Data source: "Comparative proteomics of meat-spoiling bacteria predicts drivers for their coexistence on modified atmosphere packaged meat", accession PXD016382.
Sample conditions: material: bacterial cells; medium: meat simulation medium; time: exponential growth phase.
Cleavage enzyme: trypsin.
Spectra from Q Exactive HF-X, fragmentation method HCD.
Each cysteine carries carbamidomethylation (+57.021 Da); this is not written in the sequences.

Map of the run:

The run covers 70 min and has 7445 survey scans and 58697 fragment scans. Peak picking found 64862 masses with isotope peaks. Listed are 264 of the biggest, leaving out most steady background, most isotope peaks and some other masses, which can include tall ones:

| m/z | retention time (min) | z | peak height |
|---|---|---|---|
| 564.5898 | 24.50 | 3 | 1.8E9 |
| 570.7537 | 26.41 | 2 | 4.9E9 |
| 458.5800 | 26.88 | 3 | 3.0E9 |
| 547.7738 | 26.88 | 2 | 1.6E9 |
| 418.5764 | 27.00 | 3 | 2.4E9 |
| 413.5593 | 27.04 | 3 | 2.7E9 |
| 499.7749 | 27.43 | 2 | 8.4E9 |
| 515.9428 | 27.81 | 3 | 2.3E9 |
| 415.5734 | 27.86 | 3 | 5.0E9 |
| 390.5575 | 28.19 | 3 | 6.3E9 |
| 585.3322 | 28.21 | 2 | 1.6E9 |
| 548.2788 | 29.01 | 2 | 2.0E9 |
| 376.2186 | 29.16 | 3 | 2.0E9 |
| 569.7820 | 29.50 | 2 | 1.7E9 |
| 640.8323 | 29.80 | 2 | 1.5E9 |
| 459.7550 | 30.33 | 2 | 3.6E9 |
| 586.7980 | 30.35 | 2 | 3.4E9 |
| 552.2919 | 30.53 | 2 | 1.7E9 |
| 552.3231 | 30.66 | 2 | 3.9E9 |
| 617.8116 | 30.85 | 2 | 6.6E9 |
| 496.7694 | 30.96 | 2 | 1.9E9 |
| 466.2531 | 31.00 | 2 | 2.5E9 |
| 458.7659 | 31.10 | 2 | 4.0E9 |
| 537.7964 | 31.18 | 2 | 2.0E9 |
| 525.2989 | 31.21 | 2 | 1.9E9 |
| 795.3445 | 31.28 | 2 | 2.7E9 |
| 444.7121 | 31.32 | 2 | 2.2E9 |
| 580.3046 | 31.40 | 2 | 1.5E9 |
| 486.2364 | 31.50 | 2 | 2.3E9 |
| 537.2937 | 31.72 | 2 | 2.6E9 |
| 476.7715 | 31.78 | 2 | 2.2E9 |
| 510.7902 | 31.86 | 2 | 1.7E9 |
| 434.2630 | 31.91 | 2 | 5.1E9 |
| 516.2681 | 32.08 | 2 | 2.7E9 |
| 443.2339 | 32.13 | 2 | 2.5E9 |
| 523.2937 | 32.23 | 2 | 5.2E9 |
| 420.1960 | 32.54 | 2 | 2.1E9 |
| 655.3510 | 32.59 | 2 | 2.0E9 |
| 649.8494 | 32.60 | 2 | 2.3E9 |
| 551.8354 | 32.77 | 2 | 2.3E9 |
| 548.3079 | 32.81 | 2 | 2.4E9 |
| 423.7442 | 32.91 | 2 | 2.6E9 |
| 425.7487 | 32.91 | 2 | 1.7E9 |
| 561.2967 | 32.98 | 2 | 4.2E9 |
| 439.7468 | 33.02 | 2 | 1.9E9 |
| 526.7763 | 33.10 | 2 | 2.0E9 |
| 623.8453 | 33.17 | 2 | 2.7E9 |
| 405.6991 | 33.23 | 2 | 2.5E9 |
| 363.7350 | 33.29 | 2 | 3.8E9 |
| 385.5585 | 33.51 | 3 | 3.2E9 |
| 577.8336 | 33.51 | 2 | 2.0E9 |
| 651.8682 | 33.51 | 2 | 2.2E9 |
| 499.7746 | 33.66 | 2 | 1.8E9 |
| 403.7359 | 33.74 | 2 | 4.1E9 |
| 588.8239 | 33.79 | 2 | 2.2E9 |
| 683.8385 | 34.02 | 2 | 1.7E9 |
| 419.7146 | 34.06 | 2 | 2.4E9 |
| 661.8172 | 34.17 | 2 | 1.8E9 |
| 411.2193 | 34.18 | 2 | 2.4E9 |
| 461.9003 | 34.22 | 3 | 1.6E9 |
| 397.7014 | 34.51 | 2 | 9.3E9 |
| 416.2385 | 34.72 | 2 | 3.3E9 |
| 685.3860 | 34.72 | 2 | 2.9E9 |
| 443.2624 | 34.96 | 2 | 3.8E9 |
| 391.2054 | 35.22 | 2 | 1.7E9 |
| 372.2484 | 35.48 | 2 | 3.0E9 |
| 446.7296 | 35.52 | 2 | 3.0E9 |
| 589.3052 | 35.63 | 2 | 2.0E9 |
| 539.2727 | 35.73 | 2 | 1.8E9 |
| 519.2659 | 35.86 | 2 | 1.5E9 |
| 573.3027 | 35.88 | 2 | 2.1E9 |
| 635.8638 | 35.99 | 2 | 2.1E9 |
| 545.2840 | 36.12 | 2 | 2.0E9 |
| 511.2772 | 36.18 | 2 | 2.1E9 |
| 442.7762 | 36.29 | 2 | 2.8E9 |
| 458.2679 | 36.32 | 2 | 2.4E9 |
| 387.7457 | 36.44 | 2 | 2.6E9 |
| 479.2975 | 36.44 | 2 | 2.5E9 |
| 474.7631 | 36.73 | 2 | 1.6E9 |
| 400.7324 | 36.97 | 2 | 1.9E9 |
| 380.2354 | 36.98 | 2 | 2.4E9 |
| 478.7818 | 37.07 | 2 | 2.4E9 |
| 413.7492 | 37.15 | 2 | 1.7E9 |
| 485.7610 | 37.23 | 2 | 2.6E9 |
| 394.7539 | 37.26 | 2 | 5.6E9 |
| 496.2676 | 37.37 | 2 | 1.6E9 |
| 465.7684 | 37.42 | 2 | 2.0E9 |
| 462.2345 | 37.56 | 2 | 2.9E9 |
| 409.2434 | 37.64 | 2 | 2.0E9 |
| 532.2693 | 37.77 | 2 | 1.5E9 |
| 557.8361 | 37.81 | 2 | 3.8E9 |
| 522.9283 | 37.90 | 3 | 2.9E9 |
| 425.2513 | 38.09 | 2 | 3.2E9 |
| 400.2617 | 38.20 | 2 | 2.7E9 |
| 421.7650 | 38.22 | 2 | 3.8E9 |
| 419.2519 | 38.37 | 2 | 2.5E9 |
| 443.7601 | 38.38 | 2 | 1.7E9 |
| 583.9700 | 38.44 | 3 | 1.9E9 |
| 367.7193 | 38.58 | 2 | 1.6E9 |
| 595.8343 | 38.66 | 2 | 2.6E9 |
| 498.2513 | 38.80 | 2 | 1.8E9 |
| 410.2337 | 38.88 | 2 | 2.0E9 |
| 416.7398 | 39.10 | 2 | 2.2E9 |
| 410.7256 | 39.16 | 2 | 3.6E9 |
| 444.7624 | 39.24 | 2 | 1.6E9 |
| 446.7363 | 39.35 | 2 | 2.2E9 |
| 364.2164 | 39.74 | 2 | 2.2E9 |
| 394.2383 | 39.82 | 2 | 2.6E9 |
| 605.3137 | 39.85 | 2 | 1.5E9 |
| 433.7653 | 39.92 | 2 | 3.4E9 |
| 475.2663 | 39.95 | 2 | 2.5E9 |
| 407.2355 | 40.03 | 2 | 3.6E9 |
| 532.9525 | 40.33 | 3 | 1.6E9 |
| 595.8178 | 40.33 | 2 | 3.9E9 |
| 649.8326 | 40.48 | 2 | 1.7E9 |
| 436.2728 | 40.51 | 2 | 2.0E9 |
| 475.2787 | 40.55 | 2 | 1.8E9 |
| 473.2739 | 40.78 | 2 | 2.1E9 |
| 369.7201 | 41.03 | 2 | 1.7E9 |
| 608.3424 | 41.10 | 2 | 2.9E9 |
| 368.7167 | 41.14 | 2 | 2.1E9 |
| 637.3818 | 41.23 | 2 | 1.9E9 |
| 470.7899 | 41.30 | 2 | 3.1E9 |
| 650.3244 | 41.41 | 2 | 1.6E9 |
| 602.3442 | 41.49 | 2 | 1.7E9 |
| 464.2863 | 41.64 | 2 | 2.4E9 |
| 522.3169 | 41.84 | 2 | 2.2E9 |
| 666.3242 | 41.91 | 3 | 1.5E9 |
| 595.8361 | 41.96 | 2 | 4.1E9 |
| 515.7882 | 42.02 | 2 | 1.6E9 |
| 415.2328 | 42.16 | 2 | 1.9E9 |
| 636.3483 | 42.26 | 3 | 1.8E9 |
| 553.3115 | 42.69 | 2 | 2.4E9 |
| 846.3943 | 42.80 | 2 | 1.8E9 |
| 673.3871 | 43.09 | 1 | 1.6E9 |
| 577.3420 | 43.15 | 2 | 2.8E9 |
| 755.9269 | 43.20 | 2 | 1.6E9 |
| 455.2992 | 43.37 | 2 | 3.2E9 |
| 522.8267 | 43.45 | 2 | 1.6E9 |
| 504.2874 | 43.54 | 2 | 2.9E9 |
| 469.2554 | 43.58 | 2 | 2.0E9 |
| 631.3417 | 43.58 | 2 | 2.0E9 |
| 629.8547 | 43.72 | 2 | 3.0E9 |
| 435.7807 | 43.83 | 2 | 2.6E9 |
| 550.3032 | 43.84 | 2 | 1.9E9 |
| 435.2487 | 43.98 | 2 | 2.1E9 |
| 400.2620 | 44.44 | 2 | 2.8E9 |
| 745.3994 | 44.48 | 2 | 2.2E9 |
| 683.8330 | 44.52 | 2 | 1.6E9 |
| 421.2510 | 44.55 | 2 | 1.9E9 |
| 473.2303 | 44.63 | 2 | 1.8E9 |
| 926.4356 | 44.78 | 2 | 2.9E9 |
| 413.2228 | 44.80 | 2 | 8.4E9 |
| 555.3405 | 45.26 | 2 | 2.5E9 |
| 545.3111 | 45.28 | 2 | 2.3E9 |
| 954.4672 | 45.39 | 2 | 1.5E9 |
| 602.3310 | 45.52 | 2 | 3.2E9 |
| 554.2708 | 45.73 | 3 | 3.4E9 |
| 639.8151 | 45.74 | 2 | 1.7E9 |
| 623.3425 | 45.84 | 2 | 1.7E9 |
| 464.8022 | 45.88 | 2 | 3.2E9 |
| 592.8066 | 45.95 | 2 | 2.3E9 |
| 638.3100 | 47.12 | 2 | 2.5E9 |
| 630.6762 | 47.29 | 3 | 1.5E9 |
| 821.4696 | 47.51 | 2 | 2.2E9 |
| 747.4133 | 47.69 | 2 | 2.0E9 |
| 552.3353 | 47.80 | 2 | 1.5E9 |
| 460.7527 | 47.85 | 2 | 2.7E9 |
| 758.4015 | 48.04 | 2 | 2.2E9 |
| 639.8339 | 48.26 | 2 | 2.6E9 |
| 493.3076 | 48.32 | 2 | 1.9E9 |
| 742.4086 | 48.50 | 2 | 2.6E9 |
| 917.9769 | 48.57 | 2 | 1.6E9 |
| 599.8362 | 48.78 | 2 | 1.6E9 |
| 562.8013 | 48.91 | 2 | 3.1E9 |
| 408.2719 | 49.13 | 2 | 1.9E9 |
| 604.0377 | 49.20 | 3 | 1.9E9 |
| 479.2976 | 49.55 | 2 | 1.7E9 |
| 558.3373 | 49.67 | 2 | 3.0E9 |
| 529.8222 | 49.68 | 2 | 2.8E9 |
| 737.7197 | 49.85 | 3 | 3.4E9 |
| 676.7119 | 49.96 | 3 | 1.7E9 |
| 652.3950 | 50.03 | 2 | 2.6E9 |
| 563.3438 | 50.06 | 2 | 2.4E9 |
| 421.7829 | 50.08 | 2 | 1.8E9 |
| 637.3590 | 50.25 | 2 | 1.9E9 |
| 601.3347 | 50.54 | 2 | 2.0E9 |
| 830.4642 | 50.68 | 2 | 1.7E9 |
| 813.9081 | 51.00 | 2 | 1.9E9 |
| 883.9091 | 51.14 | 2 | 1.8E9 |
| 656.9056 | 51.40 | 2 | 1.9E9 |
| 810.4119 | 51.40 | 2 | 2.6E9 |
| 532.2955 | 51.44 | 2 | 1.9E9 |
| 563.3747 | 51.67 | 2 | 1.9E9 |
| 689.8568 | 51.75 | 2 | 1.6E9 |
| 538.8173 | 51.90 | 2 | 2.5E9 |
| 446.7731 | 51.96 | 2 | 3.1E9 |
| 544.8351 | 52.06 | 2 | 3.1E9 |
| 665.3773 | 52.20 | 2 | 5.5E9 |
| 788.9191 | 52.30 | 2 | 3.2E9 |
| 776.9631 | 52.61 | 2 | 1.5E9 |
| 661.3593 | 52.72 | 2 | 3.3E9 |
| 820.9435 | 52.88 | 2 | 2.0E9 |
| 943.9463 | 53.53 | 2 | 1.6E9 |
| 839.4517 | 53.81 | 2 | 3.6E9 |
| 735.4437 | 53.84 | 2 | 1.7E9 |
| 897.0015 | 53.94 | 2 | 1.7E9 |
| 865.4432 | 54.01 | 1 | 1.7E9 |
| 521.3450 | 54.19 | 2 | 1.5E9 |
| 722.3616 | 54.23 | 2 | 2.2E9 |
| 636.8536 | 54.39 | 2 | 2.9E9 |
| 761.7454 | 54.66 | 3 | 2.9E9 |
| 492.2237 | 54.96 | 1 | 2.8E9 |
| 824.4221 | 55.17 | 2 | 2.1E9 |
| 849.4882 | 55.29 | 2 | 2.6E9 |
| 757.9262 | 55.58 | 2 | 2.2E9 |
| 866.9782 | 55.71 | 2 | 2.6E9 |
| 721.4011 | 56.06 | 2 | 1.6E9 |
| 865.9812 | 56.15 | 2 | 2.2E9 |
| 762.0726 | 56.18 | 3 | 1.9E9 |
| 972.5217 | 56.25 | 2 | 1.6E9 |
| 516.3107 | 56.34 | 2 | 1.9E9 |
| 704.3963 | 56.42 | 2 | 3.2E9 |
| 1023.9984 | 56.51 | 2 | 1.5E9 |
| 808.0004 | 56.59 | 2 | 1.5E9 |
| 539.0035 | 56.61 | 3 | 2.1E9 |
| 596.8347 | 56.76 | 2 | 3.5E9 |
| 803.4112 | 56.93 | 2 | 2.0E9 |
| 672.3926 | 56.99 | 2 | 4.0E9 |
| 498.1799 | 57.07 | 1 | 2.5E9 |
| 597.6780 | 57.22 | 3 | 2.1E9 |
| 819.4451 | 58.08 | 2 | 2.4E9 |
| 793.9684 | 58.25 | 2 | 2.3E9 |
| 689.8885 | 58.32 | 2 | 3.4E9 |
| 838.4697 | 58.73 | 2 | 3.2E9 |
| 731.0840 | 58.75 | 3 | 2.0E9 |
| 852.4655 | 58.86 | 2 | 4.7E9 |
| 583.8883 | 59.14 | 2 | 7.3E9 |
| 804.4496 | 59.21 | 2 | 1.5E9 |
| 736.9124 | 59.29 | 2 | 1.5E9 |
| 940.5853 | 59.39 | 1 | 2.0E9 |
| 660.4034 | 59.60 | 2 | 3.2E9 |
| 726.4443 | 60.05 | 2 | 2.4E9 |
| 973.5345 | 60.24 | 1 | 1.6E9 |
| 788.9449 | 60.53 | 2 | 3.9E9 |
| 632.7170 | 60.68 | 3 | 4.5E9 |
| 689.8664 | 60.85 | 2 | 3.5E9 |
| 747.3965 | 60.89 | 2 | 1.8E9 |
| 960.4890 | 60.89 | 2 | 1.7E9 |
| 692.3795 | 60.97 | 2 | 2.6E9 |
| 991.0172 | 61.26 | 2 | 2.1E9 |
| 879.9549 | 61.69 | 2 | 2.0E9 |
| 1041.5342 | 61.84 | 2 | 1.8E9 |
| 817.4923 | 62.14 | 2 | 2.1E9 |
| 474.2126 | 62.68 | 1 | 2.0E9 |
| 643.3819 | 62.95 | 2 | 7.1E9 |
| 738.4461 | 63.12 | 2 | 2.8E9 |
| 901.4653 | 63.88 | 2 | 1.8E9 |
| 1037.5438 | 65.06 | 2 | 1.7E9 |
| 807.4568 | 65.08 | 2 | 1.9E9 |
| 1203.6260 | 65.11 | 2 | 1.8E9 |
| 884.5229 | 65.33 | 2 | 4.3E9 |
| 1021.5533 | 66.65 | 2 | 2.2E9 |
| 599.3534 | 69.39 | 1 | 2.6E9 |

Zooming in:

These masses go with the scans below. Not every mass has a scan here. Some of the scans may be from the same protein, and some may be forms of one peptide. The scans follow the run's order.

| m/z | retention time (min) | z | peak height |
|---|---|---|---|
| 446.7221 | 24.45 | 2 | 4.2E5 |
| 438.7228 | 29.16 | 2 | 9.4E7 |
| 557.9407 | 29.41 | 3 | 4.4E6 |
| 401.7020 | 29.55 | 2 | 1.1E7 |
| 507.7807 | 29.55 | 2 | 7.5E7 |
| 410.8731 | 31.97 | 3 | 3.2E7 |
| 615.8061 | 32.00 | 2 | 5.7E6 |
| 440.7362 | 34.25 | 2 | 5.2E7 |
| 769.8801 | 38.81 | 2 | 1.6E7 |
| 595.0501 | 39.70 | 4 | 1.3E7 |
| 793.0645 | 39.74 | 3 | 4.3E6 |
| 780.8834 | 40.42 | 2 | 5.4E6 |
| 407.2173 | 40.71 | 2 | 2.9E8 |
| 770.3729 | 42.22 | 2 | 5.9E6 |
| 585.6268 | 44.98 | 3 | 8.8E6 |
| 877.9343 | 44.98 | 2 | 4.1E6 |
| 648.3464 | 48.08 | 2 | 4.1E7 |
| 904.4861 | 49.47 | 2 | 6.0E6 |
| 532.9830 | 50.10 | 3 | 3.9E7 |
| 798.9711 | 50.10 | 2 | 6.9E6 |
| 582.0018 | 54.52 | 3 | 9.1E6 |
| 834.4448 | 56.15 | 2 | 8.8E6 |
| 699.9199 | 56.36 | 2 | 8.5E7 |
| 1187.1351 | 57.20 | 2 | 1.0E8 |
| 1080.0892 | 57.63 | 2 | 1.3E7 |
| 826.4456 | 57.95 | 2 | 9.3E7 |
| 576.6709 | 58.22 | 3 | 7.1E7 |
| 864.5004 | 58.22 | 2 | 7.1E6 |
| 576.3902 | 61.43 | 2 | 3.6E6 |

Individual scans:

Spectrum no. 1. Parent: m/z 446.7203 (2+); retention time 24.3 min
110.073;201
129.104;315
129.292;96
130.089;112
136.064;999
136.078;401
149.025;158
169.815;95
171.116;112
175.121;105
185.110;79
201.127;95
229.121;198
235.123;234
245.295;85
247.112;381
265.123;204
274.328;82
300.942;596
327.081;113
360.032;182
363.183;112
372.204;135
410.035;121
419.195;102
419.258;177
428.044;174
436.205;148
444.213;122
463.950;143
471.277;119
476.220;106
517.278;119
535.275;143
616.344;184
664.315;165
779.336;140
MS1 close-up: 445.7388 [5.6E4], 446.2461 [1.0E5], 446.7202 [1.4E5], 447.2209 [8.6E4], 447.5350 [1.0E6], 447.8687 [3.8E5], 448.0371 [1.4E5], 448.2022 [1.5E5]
Ion assignments: 175.121 y1, 535.275 y5, 664.315 y6, 779.336 y7, 229.121 b2, 201.127 a2
Rank 1: LDEAM[+15.9949]AAR - fairly high, 90%

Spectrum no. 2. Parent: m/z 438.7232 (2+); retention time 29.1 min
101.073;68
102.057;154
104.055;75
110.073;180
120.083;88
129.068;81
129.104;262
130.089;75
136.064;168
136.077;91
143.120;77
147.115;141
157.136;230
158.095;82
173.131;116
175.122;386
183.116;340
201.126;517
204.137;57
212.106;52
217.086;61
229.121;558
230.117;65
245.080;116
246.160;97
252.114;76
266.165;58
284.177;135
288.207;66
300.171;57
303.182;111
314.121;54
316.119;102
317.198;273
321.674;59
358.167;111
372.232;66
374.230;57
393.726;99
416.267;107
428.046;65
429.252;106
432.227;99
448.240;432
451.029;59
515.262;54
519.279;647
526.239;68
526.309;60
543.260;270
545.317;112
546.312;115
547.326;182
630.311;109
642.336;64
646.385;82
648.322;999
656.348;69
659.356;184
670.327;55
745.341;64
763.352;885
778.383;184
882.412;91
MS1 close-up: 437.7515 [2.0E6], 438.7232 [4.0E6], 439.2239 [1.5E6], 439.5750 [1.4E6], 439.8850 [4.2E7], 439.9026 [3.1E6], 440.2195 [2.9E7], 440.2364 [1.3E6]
Relative to scan 1, the neutral mass is about 15.99 Da lighter. Recurring here: scan 1's b2 and y1. Moved by the same mass: that scan's y5 to 519.279, y6 to 648.322, y7 to 763.352.
Ion assignments: 175.122 y1, 246.160 y2, 317.198 y3, 448.240 y4, 519.279 y5, 648.322 y6, 763.352 y7, 229.121 b2, 358.167 b3, 158.095 y1-NH3, 300.171 y3-NH3, 630.311 y6-H2O, 745.341 y7-H2O, 201.126 a2, 217.086 internal DE-CO, 245.080 internal DE, 316.119 internal DEA, 102.057 immonium E, 104.055 immonium M
Rank 1: LDEAMAAR - high, 99%

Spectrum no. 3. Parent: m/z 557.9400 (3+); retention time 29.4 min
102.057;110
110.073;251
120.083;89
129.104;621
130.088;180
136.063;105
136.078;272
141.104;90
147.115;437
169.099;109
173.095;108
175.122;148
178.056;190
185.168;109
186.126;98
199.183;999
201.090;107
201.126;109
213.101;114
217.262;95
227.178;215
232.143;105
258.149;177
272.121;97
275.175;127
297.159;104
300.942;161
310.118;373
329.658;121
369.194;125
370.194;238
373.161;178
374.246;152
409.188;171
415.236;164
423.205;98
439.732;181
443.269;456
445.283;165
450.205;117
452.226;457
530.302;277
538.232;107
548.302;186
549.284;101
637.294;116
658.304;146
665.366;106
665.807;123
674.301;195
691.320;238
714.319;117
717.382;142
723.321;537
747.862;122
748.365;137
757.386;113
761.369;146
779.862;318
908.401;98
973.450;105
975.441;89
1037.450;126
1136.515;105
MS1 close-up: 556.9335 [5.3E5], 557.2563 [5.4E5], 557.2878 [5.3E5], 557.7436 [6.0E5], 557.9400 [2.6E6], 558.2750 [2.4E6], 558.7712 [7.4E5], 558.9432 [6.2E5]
Ion assignments: 147.115 y1, 275.175 y2, 443.269 y4, 530.302 y5, 761.369 y7, 908.401 y8, 1037.450 y9, 1136.515 y10, 637.294 y11++, 665.807 y12++, 723.321 y13++, 779.862 y14++, 227.178 b2, 129.104 y1-H2O, 130.088 y1-NH3, 258.149 y2-NH3, 973.450 y9-CH4SO, 691.320 y13-CH4SO++, 714.319 y13-H2O++, 747.862 y14-CH4SO++, 199.183 a2, 297.159 internal PAQ, 310.118 internal DGH, 409.188 internal DGHV, 423.205 internal IDGH, 102.057 immonium E, 110.073 immonium H, 748.365 y14-CH4SO++ isotope
Rank 1: IIDGHVEM[+15.9949]CASPAQK - high, 99%

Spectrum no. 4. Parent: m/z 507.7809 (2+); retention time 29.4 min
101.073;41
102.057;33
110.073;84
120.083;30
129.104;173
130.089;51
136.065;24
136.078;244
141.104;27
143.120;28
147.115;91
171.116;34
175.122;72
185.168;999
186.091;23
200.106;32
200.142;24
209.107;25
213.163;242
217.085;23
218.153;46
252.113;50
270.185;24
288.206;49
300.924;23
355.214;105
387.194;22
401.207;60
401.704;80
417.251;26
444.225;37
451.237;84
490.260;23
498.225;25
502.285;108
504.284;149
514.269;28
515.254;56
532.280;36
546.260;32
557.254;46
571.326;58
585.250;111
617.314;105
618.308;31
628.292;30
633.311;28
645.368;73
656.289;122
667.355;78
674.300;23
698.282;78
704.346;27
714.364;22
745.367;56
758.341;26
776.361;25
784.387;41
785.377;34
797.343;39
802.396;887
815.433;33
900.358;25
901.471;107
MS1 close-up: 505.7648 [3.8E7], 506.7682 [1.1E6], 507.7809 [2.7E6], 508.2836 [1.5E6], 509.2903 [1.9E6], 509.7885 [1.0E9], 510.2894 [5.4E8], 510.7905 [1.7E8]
Ion assignments: 147.115 y1, 218.153 y2, 355.214 y3, 502.285 y4, 617.314 y5, 802.396 y7, 401.704 y7++, 901.471 y8, 451.237 y8++, 213.163 b2, 270.185 b3, 129.104 y1-H2O, 130.089 y1-NH3, 200.142 y2-H2O, 784.387 y7-H2O, 785.377 y7-NH3, 185.168 a2, 186.091 internal GQ, 209.107 internal HA, 101.073 immonium Q, 110.073 immonium H, 120.083 immonium F
Rank 1: LVGQDFHAK - high, 99%

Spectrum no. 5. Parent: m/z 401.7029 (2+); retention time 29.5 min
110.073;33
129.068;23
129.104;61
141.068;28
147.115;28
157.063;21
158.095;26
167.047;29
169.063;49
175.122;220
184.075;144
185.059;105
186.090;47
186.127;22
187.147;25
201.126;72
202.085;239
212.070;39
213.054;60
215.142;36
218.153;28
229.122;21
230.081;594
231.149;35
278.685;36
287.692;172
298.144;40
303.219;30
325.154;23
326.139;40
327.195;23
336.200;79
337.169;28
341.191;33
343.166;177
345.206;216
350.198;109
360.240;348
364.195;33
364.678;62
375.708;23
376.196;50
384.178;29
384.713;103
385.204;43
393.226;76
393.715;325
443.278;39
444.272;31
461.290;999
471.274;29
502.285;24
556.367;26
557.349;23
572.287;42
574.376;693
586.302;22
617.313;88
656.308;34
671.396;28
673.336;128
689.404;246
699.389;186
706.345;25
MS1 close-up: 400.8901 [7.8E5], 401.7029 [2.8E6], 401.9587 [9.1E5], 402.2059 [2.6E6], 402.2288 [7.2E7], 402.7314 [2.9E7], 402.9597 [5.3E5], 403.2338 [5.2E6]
Against scan 4, the neutral mass is about 212.16 Da lighter. The two peak together, so the shorter may have broken off the longer in the ion source. Recurring here: that scan's y1, y2, y4 and y5.
Ion assignments: 147.115 y1, 218.153 y2, 502.285 y4, 617.313 y5, 186.090 b2, 129.104 y1-H2O, 201.126 y2-NH3, 364.678 y6-NH3++, 169.063 b2-NH3, 158.095 a2, 110.073 immonium H
Rank 1: GQDFHAK - low, 55%; else something else - low, 45%

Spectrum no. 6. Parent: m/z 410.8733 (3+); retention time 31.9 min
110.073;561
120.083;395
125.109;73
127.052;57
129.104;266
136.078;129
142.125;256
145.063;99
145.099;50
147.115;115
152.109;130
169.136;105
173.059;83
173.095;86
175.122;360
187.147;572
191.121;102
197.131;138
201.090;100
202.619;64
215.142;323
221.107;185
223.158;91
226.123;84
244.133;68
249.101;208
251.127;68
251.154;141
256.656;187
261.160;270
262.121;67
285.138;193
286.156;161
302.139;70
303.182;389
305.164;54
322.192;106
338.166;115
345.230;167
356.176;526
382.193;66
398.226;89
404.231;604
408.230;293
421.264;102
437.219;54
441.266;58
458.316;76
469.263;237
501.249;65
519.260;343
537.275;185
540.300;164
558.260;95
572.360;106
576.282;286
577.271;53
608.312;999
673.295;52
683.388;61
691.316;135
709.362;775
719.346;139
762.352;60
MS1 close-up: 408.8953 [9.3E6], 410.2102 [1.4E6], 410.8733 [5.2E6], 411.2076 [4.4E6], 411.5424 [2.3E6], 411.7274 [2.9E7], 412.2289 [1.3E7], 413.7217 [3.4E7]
Ion assignments: 175.122 y1, 303.182 y2, 404.231 y3, 202.619 y3++, 519.260 y4, 576.282 y5, 691.316 y6, 762.352 y7, 356.176 b3, 469.263 b4, 540.300 b5, 286.156 y2-NH3, 501.249 y4-H2O, 251.127 y4-H2O++, 673.295 y6-H2O, 338.166 b3-H2O, 191.121 a2, 441.266 a4, 322.192 internal HLA, 398.226 internal FHL, 437.219 internal HLAN[+0.9840], 110.073 immonium H, 120.083 immonium F
Rank 1: AFHLAN[+0.9840]GDTQR - high, 98%

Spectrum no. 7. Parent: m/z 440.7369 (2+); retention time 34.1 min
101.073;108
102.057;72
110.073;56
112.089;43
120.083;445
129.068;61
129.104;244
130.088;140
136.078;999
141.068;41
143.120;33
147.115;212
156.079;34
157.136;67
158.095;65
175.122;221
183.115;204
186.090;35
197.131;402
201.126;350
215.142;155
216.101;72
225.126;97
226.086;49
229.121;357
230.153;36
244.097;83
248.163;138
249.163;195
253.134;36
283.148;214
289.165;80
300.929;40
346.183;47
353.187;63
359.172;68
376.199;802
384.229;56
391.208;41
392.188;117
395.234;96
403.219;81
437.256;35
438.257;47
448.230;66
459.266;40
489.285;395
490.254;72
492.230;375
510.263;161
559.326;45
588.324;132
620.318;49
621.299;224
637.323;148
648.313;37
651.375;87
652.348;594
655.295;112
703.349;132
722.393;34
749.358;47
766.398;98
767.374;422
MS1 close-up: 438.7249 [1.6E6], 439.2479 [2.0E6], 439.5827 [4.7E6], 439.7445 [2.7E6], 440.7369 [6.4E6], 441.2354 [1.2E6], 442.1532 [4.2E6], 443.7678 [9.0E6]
Ion assignments: 175.122 y1, 289.165 y3, 376.199 y4, 489.285 y5, 652.348 y6, 767.374 y7, 229.121 b2, 392.188 b3, 158.095 y1-NH3, 359.172 y4-NH3, 201.126 a2, 112.089 immonium R-NH3, 136.078 immonium Y
Rank 1: LDYISGGR - high, 99%

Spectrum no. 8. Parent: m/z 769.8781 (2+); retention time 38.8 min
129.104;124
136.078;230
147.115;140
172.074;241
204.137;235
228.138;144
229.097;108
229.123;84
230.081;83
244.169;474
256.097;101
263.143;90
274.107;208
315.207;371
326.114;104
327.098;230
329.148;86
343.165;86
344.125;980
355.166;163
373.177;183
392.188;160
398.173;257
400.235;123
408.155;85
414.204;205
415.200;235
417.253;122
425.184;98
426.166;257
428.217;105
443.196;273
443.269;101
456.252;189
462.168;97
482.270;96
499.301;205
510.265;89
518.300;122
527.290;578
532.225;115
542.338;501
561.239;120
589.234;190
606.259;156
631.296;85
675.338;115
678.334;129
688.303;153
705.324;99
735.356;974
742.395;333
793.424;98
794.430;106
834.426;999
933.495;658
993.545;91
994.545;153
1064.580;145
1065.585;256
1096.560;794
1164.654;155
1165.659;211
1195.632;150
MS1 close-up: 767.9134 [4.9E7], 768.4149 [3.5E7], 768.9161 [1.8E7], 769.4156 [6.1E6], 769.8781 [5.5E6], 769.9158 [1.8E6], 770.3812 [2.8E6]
Ion assignments: 147.115 y1, 204.137 y2, 417.253 y4, 518.300 y5, 678.334 y6, 735.356 y7, 834.426 y8, 933.495 y9, 1096.560 y10, 1195.632 y11, 172.074 b2, 229.097 b3, 344.125 b4, 443.196 b5, 606.259 b6, 705.324 b7, 129.104 y1-H2O, 675.338 y13-H2O++, 326.114 b4-H2O, 327.098 b4-NH3, 425.184 b5-H2O, 426.166 b5-NH3, 589.234 b6-NH3, 688.303 b7-NH3, 415.200 a5, 230.081 internal GGD, 263.143 internal VY, 329.148 internal GGDV, 136.078 immonium Y
Rank 1: NGGDVYVVGCTNVGK - high, 99%

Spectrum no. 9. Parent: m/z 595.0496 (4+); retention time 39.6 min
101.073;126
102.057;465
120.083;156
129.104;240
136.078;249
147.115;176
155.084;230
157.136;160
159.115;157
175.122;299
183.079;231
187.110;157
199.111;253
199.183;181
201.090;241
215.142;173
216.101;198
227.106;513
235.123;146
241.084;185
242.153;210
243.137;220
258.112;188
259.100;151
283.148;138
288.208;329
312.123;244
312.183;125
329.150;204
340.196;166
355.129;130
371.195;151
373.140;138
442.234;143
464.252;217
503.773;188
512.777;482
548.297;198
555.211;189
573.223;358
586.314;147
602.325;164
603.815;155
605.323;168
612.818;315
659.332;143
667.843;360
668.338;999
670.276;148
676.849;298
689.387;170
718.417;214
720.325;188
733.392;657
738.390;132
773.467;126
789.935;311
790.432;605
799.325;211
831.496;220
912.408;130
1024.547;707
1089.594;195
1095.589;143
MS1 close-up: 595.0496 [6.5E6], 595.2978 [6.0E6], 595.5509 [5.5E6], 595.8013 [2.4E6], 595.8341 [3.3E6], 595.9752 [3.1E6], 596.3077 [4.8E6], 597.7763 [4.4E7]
Ion assignments: 175.122 y1, 312.183 y2, 689.387 y5, 790.432 y6, 464.252 y7++, 1024.547 y8, 512.777 y8++, 1095.589 y9, 548.297 y9++, 612.818 y10++, 676.849 y11++, 733.392 y12++, 789.935 y13++, 602.325 y15+++, 201.090 b2, 573.223 b5, 670.276 b6, 799.325 b7, 912.408 b8, 503.773 y8-H2O++, 603.815 y10-H2O++, 667.843 y11-H2O++, 668.338 y11-NH3++, 183.079 b2-H2O, 312.123 b3-H2O, 555.211 b5-H2O, 102.057 a1, 199.111 internal PE-CO, 215.142 internal EI-CO, 227.106 internal PE, 235.123 internal PH, 242.153 internal IQ, 243.137 internal EI, 258.112 internal QE, 329.150 internal QEA, 355.129 internal EEN-H2O, 373.140 internal EEN, 442.234 internal IQEA, 101.073 immonium Q, 136.078 immonium Y
Rank 1: EAEENPEIIQEAPHTTYIHR - high, 99%

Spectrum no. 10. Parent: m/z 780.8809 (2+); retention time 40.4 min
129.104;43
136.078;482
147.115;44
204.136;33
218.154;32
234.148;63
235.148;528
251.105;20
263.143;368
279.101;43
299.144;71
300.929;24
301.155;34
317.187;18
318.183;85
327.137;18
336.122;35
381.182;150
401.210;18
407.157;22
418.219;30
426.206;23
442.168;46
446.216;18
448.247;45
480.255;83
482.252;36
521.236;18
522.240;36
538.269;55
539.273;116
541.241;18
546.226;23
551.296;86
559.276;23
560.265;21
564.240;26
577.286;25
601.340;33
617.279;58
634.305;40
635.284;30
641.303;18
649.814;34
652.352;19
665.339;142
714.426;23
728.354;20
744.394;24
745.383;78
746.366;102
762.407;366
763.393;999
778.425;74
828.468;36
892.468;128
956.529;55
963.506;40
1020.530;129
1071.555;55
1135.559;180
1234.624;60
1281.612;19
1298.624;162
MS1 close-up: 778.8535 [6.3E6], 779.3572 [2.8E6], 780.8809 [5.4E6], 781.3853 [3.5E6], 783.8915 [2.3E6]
Ion assignments: 147.115 y1, 234.148 y2, 381.182 y3, 480.255 y4, 551.296 y5, 665.339 y6, 778.425 y7, 892.468 y8, 963.506 y9, 482.252 y9++, 1020.530 y10, 1135.559 y11, 1298.624 y12, 649.814 y12++, 263.143 b2, 426.206 b3, 541.241 b4, 129.104 y1-H2O, 317.187 y3-CH4SO, 601.340 y6-CH4SO, 714.426 y7-CH4SO, 828.468 y8-CH4SO, 956.529 y10-CH4SO, 1071.555 y11-CH4SO, 559.276 y11-H2O++, 1234.624 y12-CH4SO, 641.303 y12-NH3++, 235.148 a2, 251.105 internal YD-CO, 279.101 internal YD, 299.144 internal YY-CO, 327.137 internal YY, 336.122 internal YDG, 442.168 internal YYD, 136.078 immonium Y
Rank 1: VYYDGANLNAVM[+15.9949]SK - high, 99%

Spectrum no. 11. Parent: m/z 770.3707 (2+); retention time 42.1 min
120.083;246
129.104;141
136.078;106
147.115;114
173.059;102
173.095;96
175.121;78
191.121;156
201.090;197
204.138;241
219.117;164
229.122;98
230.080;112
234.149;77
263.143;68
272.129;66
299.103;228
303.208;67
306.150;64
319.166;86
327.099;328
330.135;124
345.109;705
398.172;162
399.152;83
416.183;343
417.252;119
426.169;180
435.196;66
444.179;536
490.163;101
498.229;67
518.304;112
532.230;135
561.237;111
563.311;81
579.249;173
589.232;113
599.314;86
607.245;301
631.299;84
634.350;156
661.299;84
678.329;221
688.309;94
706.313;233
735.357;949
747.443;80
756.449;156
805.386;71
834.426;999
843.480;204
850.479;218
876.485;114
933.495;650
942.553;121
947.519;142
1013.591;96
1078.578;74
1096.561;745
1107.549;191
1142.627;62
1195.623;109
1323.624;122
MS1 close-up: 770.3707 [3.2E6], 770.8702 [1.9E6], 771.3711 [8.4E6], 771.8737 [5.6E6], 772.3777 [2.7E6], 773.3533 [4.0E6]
Compared with scan 8, the neutral mass is about 0.99 Da heavier. Recurring here: that scan's y4, y5, y6, y7, y8, y9, y10 and y11. Moved by the same mass: that scan's b2 to 173.059, b3 to 230.080, b4 to 345.109, b5 to 444.179, b6 to 607.245.
Ion assignments: 147.115 y1, 204.138 y2, 303.208 y3, 417.252 y4, 518.304 y5, 678.329 y6, 735.357 y7, 834.426 y8, 933.495 y9, 1096.561 y10, 1195.623 y11, 173.059 b2, 230.080 b3, 345.109 b4, 444.179 b5, 607.245 b6, 706.313 b7, 805.386 b8, 129.104 y1-H2O, 327.099 b4-H2O, 426.169 b5-H2O, 589.232 b6-H2O, 688.309 b7-H2O, 416.183 a5, 579.249 a6, 263.143 internal VY, 272.129 internal GDV, 435.196 internal GDVY, 136.078 immonium Y
Rank 1: N[+0.9840]GGDVYVVGCTNVGK - high, 99%

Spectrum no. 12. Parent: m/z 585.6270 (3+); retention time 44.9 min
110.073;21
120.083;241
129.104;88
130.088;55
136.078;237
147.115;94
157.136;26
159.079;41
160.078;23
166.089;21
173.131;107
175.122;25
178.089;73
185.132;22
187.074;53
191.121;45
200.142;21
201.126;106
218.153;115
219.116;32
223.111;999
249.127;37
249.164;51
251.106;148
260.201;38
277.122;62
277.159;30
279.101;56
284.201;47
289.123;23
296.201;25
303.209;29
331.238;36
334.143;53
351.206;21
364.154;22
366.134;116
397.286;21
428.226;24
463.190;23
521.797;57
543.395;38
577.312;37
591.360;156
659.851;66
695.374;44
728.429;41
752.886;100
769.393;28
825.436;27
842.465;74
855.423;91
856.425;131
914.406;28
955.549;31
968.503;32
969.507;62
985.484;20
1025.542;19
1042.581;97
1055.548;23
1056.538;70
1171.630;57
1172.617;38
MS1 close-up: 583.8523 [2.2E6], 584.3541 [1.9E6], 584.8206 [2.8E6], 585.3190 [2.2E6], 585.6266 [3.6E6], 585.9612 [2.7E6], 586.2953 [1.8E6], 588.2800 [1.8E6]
Ion assignments: 147.115 y1, 218.153 y2, 331.238 y3, 591.360 y5, 842.465 y7, 955.549 y8, 1042.581 y9, 521.797 y9++, 1171.630 y10, 659.851 y11++, 695.374 y12++, 752.886 y13++, 251.106 b2, 366.134 b3, 129.104 y1-H2O, 130.088 y1-NH3, 200.142 y2-H2O, 201.126 y2-NH3, 825.436 y7-NH3, 577.312 y10-H2O++, 223.111 a2, 157.136 internal IA-CO, 159.079 internal DA-CO, 185.132 internal IA, 187.074 internal DA, 191.121 internal AF-CO, 219.116 internal AF, 249.127 internal FE-CO, 249.164 internal YI-CO, 277.122 internal FE, 277.159 internal YI, 279.101 internal YD, 334.143 internal DAF, 364.154 internal FES, 463.190 internal DAFE, 110.073 immonium H, 120.083 immonium F, 136.078 immonium Y
Rank 1: SYDAFESINHPYIAK - high, 99%

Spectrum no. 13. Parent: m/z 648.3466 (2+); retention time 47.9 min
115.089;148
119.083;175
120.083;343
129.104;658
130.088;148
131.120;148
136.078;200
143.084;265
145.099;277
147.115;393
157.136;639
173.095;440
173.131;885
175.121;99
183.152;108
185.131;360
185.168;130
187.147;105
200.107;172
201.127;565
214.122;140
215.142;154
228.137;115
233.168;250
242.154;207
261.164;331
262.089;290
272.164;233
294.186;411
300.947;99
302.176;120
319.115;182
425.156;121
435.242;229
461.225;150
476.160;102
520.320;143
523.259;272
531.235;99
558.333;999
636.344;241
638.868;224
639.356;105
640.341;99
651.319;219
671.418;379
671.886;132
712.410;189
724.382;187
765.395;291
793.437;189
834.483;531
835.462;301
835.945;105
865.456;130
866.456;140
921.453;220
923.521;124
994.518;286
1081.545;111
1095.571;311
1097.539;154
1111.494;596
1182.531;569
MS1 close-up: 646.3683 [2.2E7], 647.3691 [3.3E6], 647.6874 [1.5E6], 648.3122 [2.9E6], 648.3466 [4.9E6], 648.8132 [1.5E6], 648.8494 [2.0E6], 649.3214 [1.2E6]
Ion assignments: 147.115 y1, 558.333 y5, 671.418 y6, 834.483 y7, 994.518 y8, 1095.571 y9, 201.127 b2, 302.176 b3, 129.104 y1-H2O, 130.088 y1-NH3, 173.131 a2, 425.156 internal TCY, 136.078 immonium Y
Rank 1: SLTCYLPNSIK - high, 99%

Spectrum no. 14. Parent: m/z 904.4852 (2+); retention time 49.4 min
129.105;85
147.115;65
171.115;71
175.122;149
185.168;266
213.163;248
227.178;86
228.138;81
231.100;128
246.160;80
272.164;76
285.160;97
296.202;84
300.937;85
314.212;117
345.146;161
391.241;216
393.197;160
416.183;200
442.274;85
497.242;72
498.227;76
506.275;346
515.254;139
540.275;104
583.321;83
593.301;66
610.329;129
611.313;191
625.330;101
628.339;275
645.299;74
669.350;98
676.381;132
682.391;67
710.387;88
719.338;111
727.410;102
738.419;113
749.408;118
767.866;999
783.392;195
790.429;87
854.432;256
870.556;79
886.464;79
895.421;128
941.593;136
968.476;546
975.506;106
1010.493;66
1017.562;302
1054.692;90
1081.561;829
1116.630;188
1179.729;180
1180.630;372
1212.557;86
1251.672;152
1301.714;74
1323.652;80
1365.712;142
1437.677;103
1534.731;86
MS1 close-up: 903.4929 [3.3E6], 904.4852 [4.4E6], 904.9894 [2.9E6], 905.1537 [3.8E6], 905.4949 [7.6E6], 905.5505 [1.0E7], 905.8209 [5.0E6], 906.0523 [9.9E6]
Ion assignments: 175.122 y1, 246.160 y2, 393.197 y3, 669.350 y5, 783.392 y6, 854.432 y7, 968.476 y8, 1081.561 y9, 1180.630 y10, 1251.672 y11, 1365.712 y12, 213.163 b2, 314.212 b3, 628.339 b6, 727.410 b7, 790.429 y7-CH4SO, 1017.562 y9-CH4SO, 1116.630 y10-CH4SO, 1301.714 y12-CH4SO, 296.202 b3-H2O, 540.275 b5-NH3, 610.329 b6-H2O, 611.313 b6-NH3, 710.387 b7-NH3, 185.168 a2, 228.138 internal LN, 231.100 internal TE, 285.160 internal NAV, 345.146 internal TEN, 416.183 internal TENA
Rank 1: LVTENAVLNANYIM[+15.9949]AR - high, 99%
Probable second peptide in the scan: IGTVGTNIKPVVPPQSDTFETDELR, 3+, precursor 905.15. Ions: 171.115 b2, 272.164 b3, 1010.493 y8, 1179.729 b12, 1212.557 y10, 1437.677 y12, 1534.731 y13

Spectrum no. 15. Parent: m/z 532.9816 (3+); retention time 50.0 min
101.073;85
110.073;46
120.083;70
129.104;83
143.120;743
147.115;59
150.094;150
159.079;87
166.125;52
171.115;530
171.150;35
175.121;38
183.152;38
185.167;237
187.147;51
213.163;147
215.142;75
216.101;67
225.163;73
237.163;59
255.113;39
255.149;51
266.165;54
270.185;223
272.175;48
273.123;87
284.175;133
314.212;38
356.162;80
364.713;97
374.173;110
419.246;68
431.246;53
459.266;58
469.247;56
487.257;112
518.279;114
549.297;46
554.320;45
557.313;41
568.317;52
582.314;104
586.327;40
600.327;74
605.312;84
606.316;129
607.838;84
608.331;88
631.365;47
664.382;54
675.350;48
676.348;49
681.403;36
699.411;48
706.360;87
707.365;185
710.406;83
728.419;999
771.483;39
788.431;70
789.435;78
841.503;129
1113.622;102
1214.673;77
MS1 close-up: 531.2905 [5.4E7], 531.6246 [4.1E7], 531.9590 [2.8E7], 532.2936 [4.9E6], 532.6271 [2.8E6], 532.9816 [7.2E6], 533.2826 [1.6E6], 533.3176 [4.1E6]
Ion assignments: 147.115 y1, 284.175 y2, 431.246 y3, 518.279 y4, 631.365 y5, 728.419 y6, 364.713 y6++, 841.503 y7, 1113.622 y10, 557.313 y10++, 1214.673 y11, 607.838 y11++, 664.382 y12++, 171.115 b2, 270.185 b3, 129.104 y1-H2O, 266.165 y2-H2O, 710.406 y6-H2O, 143.120 a2, 159.079 internal TG, 185.167 internal VL-CO, 187.147 internal LT-CO, 213.163 internal VL, 215.142 internal LT, 216.101 internal SQ, 255.113 internal GSQ-H2O, 273.123 internal GSQ, 314.212 internal VLT, 374.173 internal TGSQ, 582.314 internal PLSFH, 101.073 immonium Q, 110.073 immonium H, 120.083 immonium F
Rank 1: AVVLTGSQIPLSFHK - high, 99%

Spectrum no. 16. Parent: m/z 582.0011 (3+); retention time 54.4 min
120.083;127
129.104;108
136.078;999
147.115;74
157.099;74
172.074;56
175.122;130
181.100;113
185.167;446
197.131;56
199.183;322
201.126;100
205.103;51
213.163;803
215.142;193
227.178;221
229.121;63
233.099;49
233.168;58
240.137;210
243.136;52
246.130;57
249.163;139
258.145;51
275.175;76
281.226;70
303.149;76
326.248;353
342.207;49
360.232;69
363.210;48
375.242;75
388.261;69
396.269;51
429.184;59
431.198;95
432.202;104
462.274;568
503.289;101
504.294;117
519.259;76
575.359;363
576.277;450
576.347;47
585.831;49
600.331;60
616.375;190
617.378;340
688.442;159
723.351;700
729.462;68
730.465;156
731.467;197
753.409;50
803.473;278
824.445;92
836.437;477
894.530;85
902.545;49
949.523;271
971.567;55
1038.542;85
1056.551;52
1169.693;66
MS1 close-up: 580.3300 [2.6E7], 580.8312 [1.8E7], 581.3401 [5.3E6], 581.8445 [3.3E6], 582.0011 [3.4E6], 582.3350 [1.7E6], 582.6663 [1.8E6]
Ion assignments: 175.122 y1, 375.242 y3, 462.274 y4, 575.359 y5, 688.442 y6, 803.473 y7, 902.545 y8, 1169.693 y11, 243.136 b2, 1056.551 b10, 576.347 y11-H2O++, 429.184 b4-H2O, 753.409 b7-H2O, 824.445 b8-H2O, 1038.542 b10-H2O, 215.142 a2, 342.207 internal DLI, 396.269 internal KPVA
Rank 1: ELGM[+15.9949]KPVAVDLISSLR - high, 99%
Probable second peptide in the scan: VLILFGGESAR, 2+, precursor 581.34. Ions: 213.163 b2, 326.248 b3, 519.259 y5, 723.351 y7, 836.437 y8, 949.523 y9

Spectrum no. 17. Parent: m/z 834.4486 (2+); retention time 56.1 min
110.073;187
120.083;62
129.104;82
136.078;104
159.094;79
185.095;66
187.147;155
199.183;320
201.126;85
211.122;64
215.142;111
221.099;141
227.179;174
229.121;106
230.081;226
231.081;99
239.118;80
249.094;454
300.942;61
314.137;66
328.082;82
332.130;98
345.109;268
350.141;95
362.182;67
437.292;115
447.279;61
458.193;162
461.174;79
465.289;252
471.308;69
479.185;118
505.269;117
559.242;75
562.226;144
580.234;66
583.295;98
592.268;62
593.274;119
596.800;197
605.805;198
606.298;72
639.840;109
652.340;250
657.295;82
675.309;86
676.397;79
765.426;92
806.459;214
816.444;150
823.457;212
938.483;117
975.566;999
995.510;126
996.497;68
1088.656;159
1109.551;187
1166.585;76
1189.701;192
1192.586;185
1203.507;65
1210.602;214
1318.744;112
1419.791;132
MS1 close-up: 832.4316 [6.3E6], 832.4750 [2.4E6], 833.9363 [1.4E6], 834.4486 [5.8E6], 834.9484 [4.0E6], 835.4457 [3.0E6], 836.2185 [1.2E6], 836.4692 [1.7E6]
Ion assignments: 505.269 y4, 652.340 y5, 765.426 y6, 975.566 y8, 1088.656 y9, 1189.701 y10, 1318.744 y11, 1419.791 y12, 249.094 b2, 350.141 b3, 479.185 b4, 580.234 b5, 129.104 y1-H2O, 185.095 b2-CH4SO, 231.081 b2-H2O, 332.130 b3-H2O, 461.174 b4-H2O, 562.226 b5-H2O, 675.309 b6-H2O, 221.099 a2, 120.083 immonium F
Rank 1: M[+15.9949]TTETLPLIFEQTK - fairly high, 90%

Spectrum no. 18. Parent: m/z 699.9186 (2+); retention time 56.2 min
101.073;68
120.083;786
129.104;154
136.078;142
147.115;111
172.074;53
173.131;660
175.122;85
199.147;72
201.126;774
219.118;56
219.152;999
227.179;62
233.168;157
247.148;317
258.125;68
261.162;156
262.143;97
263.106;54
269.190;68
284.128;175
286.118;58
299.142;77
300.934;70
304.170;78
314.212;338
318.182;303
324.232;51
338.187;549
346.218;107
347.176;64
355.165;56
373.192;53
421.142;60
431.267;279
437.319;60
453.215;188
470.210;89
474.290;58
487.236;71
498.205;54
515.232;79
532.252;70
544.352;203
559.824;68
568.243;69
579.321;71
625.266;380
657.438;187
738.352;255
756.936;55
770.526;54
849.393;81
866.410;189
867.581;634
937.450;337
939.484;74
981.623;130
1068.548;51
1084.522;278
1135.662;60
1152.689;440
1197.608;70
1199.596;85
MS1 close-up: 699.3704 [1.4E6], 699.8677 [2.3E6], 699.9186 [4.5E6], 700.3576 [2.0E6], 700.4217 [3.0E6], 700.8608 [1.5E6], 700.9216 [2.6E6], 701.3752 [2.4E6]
Ion assignments: 147.115 y1, 261.162 y2, 318.182 y3, 431.267 y4, 544.352 y5, 657.438 y6, 770.526 y7, 867.581 y8, 981.623 y9, 1152.689 y11, 247.148 b2, 304.170 b3, 129.104 y1-H2O, 1135.662 y11-NH3, 515.232 b5-NH3, 219.152 a2, 172.074 internal GN, 227.179 internal IL, 286.118 internal GNN, 324.232 internal PIL, 437.319 internal PILL, 120.083 immonium F
Rank 1: FVGNNPILLLGNK - high, 99%

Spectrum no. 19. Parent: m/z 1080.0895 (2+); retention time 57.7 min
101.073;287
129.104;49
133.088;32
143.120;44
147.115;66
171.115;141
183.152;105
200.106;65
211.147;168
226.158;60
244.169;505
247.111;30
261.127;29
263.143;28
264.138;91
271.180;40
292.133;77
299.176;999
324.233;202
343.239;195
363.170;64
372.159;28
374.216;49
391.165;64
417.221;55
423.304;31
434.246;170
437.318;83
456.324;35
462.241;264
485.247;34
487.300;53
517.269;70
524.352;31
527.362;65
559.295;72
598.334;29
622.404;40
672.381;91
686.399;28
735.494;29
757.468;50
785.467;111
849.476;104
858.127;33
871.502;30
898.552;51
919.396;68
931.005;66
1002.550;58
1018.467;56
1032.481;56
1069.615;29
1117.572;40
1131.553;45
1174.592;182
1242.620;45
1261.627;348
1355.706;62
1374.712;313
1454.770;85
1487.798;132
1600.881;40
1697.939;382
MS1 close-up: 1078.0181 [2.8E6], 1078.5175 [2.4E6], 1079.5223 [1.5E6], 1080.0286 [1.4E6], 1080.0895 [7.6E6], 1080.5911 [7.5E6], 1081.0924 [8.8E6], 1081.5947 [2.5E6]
Ion assignments: 147.115 y1, 244.169 y2, 343.239 y3, 456.324 y4, 527.362 y5, 871.502 y8, 1002.550 y9, 1117.572 y10, 1174.592 y11, 1261.627 y12, 1374.712 y13, 1487.798 y14, 1600.881 y15, 1697.939 y16, 849.476 y16++, 931.005 y17++, 171.115 b2, 299.176 b3, 462.241 b4, 559.295 b5, 672.381 b6, 785.467 b7, 898.552 b8, 129.104 y1-H2O, 226.158 y2-H2O, 143.120 a2, 271.180 a3, 434.246 a4, 757.468 a7, 183.152 internal PI-CO, 200.106 internal AQ, 211.147 internal PI, 261.127 internal YP, 264.138 internal QY-CO, 292.133 internal QY, 324.233 internal PII, 363.170 internal AQY, 437.318 internal PIIL, 487.300 internal YPII, 524.352 internal PIILS, 101.073 immonium Q
Rank 1: VAQYPIILSGDMNTEAIVPK - high, 99%

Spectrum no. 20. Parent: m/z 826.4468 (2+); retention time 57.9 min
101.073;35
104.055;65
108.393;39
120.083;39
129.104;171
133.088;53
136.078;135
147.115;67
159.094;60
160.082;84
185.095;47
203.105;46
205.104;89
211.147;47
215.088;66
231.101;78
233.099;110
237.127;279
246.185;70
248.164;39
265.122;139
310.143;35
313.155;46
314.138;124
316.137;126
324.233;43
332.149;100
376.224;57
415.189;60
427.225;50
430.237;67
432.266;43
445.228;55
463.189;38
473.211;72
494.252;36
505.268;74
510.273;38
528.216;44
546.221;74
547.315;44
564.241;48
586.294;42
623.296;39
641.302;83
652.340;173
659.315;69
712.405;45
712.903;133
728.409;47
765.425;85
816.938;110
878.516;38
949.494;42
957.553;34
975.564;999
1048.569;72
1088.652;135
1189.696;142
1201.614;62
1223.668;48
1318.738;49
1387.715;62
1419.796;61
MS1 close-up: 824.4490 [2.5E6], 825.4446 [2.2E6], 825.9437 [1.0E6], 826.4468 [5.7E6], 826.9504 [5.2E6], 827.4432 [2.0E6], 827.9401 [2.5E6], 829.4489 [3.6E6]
Compared with scan 17, the neutral mass is about 16.00 Da lighter. Shared peaks include that scan's y4, y5, y6, y8, y9, y10, y11 and y12. Shifted by that mass: that scan's b4 to 463.189, b5 to 564.241.
Ion assignments: 147.115 y1, 248.164 y2, 376.224 y3, 505.268 y4, 652.340 y5, 765.425 y6, 878.516 y7, 975.564 y8, 1088.652 y9, 1189.696 y10, 1318.738 y11, 1419.796 y12, 233.099 b2, 463.189 b4, 564.241 b5, 129.104 y1-H2O, 957.553 y8-H2O, 215.088 b2-H2O, 316.137 b3-H2O, 659.315 b6-H2O, 205.104 a2, 185.095 internal TT-H2O, 203.105 internal TT, 211.147 internal LP, 231.101 internal TE, 314.138 internal TTE-H2O, 324.233 internal LPL, 332.149 internal TTE, 728.409 internal PLIFEQ, 101.073 immonium Q, 104.055 immonium M, 120.083 immonium F
Rank 1: MTTETLPLIFEQTK - high, 99%

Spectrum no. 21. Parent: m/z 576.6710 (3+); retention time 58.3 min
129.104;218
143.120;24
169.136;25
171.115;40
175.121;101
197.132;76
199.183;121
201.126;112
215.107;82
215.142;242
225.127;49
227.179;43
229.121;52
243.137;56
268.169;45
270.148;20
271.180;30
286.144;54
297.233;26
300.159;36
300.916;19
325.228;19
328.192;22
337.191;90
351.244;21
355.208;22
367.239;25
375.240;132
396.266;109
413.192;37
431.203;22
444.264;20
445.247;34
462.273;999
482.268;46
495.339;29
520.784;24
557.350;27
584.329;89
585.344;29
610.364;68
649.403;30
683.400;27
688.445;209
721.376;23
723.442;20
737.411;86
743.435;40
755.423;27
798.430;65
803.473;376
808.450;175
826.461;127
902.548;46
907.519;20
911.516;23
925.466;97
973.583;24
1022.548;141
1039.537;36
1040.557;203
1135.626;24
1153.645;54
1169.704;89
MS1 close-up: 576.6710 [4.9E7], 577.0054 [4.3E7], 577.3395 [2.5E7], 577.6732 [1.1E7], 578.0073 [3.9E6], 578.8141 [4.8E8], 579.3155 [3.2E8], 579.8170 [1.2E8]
Relative to scan 16, this peptide measures about 15.99 Da lighter. Shared peaks include scan 16's b2, y1, y3, y4, y6, y7, y8 and y11. Moved by the same mass: that scan's b10 to 1040.557.
Ion assignments: 175.121 y1, 375.240 y3, 462.273 y4, 688.445 y6, 803.473 y7, 902.548 y8, 973.583 y9, 1169.704 y11, 649.403 y12++, 743.435 y14++, 243.137 b2, 300.159 b3, 431.203 b4, 755.423 b7, 826.461 b8, 1040.557 b10, 520.784 b10++, 1153.645 b11, 271.180 y2-NH3, 444.264 y4-H2O, 445.247 y4-NH3, 557.350 y5-H2O, 225.127 b2-H2O, 413.192 b4-H2O, 737.411 b7-H2O, 808.450 b8-H2O, 907.519 b9-H2O, 1022.548 b10-H2O, 1135.626 b11-H2O, 215.142 a2, 143.120 internal LG-CO, 169.136 internal PV-CO, 171.115 internal LG, 197.132 internal PV, 199.183 internal LI-CO, 201.126 internal IS, 215.107 internal VD, 227.179 internal LI, 229.121 internal DL, 268.169 internal PVA, 286.144 internal AVD, 325.228 internal KPV, 328.192 internal VDL, 367.239 internal PVAV, 396.266 internal KPVA, 482.268 internal PVAVD
Rank 1: ELGMKPVAVDLISSLR - high, 99%

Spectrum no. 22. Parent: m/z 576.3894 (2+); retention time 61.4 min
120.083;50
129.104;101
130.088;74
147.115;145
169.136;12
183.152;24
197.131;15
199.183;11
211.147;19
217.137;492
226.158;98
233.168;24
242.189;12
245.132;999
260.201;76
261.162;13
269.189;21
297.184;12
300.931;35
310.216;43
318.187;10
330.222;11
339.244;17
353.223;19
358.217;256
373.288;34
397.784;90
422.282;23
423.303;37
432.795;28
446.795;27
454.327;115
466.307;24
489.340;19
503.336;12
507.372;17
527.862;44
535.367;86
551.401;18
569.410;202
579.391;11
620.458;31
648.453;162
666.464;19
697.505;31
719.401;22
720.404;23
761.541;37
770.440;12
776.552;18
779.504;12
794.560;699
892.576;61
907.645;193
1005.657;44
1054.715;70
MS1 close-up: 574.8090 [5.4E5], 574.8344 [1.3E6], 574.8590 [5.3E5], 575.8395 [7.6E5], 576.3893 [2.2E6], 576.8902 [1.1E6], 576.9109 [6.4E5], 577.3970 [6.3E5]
Ion assignments: 147.115 y1, 260.201 y2, 373.288 y3, 569.410 y5, 697.505 y6, 794.560 y7, 397.784 y7++, 907.645 y8, 454.327 y8++, 1054.715 y9, 527.862 y9++, 245.132 b2, 358.217 b3, 892.576 b8, 446.795 b8++, 1005.657 b9, 503.336 b9++, 129.104 y1-H2O, 130.088 y1-NH3, 242.189 y2-H2O, 217.137 a2, 330.222 a3, 169.136 internal PV-CO, 183.152 internal LP-CO, 197.131 internal PV, 211.147 internal LP, 226.158 internal PK, 233.168 internal FL-CO, 261.162 internal FL, 310.216 internal PVL, 339.244 internal LPK, 422.282 internal PKPV, 423.303 internal PVLL, 535.367 internal PKPVL, 648.453 internal PKPVLL, 120.083 immonium F
Rank 1: PFLPKPVLLK - high, 99%

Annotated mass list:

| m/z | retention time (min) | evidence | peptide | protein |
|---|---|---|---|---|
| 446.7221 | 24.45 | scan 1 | LDEAM[+15.9949]AAR | gcvPB |
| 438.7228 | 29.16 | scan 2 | LDEAMAAR | gcvPB |
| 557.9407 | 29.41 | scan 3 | IIDGHVEM[+15.9949]CASPAQK | ansA |
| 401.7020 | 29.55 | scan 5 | GQDFHAK (uncertain) | yqeH, if the peptide is right |
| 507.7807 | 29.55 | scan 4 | LVGQDFHAK | yqeH |
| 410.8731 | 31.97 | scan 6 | AFHLAN[+0.9840]GDTQR | gcvPB |
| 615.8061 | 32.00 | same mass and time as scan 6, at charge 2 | AFHLAN[+0.9840]GDTQR | gcvPB |
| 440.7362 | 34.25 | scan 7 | LDYISGGR | yqeH |
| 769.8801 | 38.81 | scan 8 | NGGDVYVVGCTNVGK | yqeH |
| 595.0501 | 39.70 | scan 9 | EAEENPEIIQEAPHTTYIHR | gcvPB |
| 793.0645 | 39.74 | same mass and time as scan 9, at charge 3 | EAEENPEIIQEAPHTTYIHR | gcvPB |
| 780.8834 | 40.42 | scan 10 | VYYDGANLNAVM[+15.9949]SK | gcvPB |
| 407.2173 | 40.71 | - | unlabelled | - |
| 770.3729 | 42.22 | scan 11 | N[+0.9840]GGDVYVVGCTNVGK | yqeH |
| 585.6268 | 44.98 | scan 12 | SYDAFESINHPYIAK | ansA |
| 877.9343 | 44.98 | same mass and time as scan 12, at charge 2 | SYDAFESINHPYIAK | ansA |
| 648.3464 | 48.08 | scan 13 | SLTCYLPNSIK | yqeH |
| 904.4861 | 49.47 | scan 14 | LVTENAVLNANYIM[+15.9949]AR | gcvPB |
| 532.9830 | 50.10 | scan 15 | AVVLTGSQIPLSFHK | ansA |
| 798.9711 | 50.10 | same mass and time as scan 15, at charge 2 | AVVLTGSQIPLSFHK | ansA |
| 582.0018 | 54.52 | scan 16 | ELGM[+15.9949]KPVAVDLISSLR | yqeH |
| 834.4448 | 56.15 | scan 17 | M[+15.9949]TTETLPLIFEQTK | gcvPB |
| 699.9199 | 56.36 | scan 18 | FVGNNPILLLGNK | yqeH |
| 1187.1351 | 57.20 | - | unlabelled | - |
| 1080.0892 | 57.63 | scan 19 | VAQYPIILSGDMNTEAIVPK | ansA |
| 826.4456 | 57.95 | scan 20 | MTTETLPLIFEQTK | gcvPB |
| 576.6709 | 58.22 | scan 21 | ELGMKPVAVDLISSLR | yqeH |
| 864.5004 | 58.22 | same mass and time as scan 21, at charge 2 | ELGMKPVAVDLISSLR | yqeH |
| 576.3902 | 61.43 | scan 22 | PFLPKPVLLK | gcvPB |

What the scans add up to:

- Scans 1, 2, 6, 9, 10, 14, 17, 20 and 22: 7 peptides of Probable glycine dehydrogenase (decarboxylating) subunit 2 (gcvPB, A0A2X0QD22). These scans cover residues 1-14, 153-163, 243-256, 297-306, 351-366 and 450-477 of its 486 residues.
- Scans 3, 12, 15 and 19: 4 peptides of asparaginase (ansA, A0A1D2KG74). These scans cover residues 109-123, 165-194 and 285-304 of its 340 residues.
- Scans 4, 7, 8, 11, 13, 16, 18 and 21: 6 peptides of Potassium-dependent GTPase involved in ribosome 30S assembly (yqeH, A0A1D2KYZ3). These scans cover residues 94-106, 129-144, 160-174, 266-273, 275-285 and 320-328 of its 366 residues. Scan 5 may belong here too.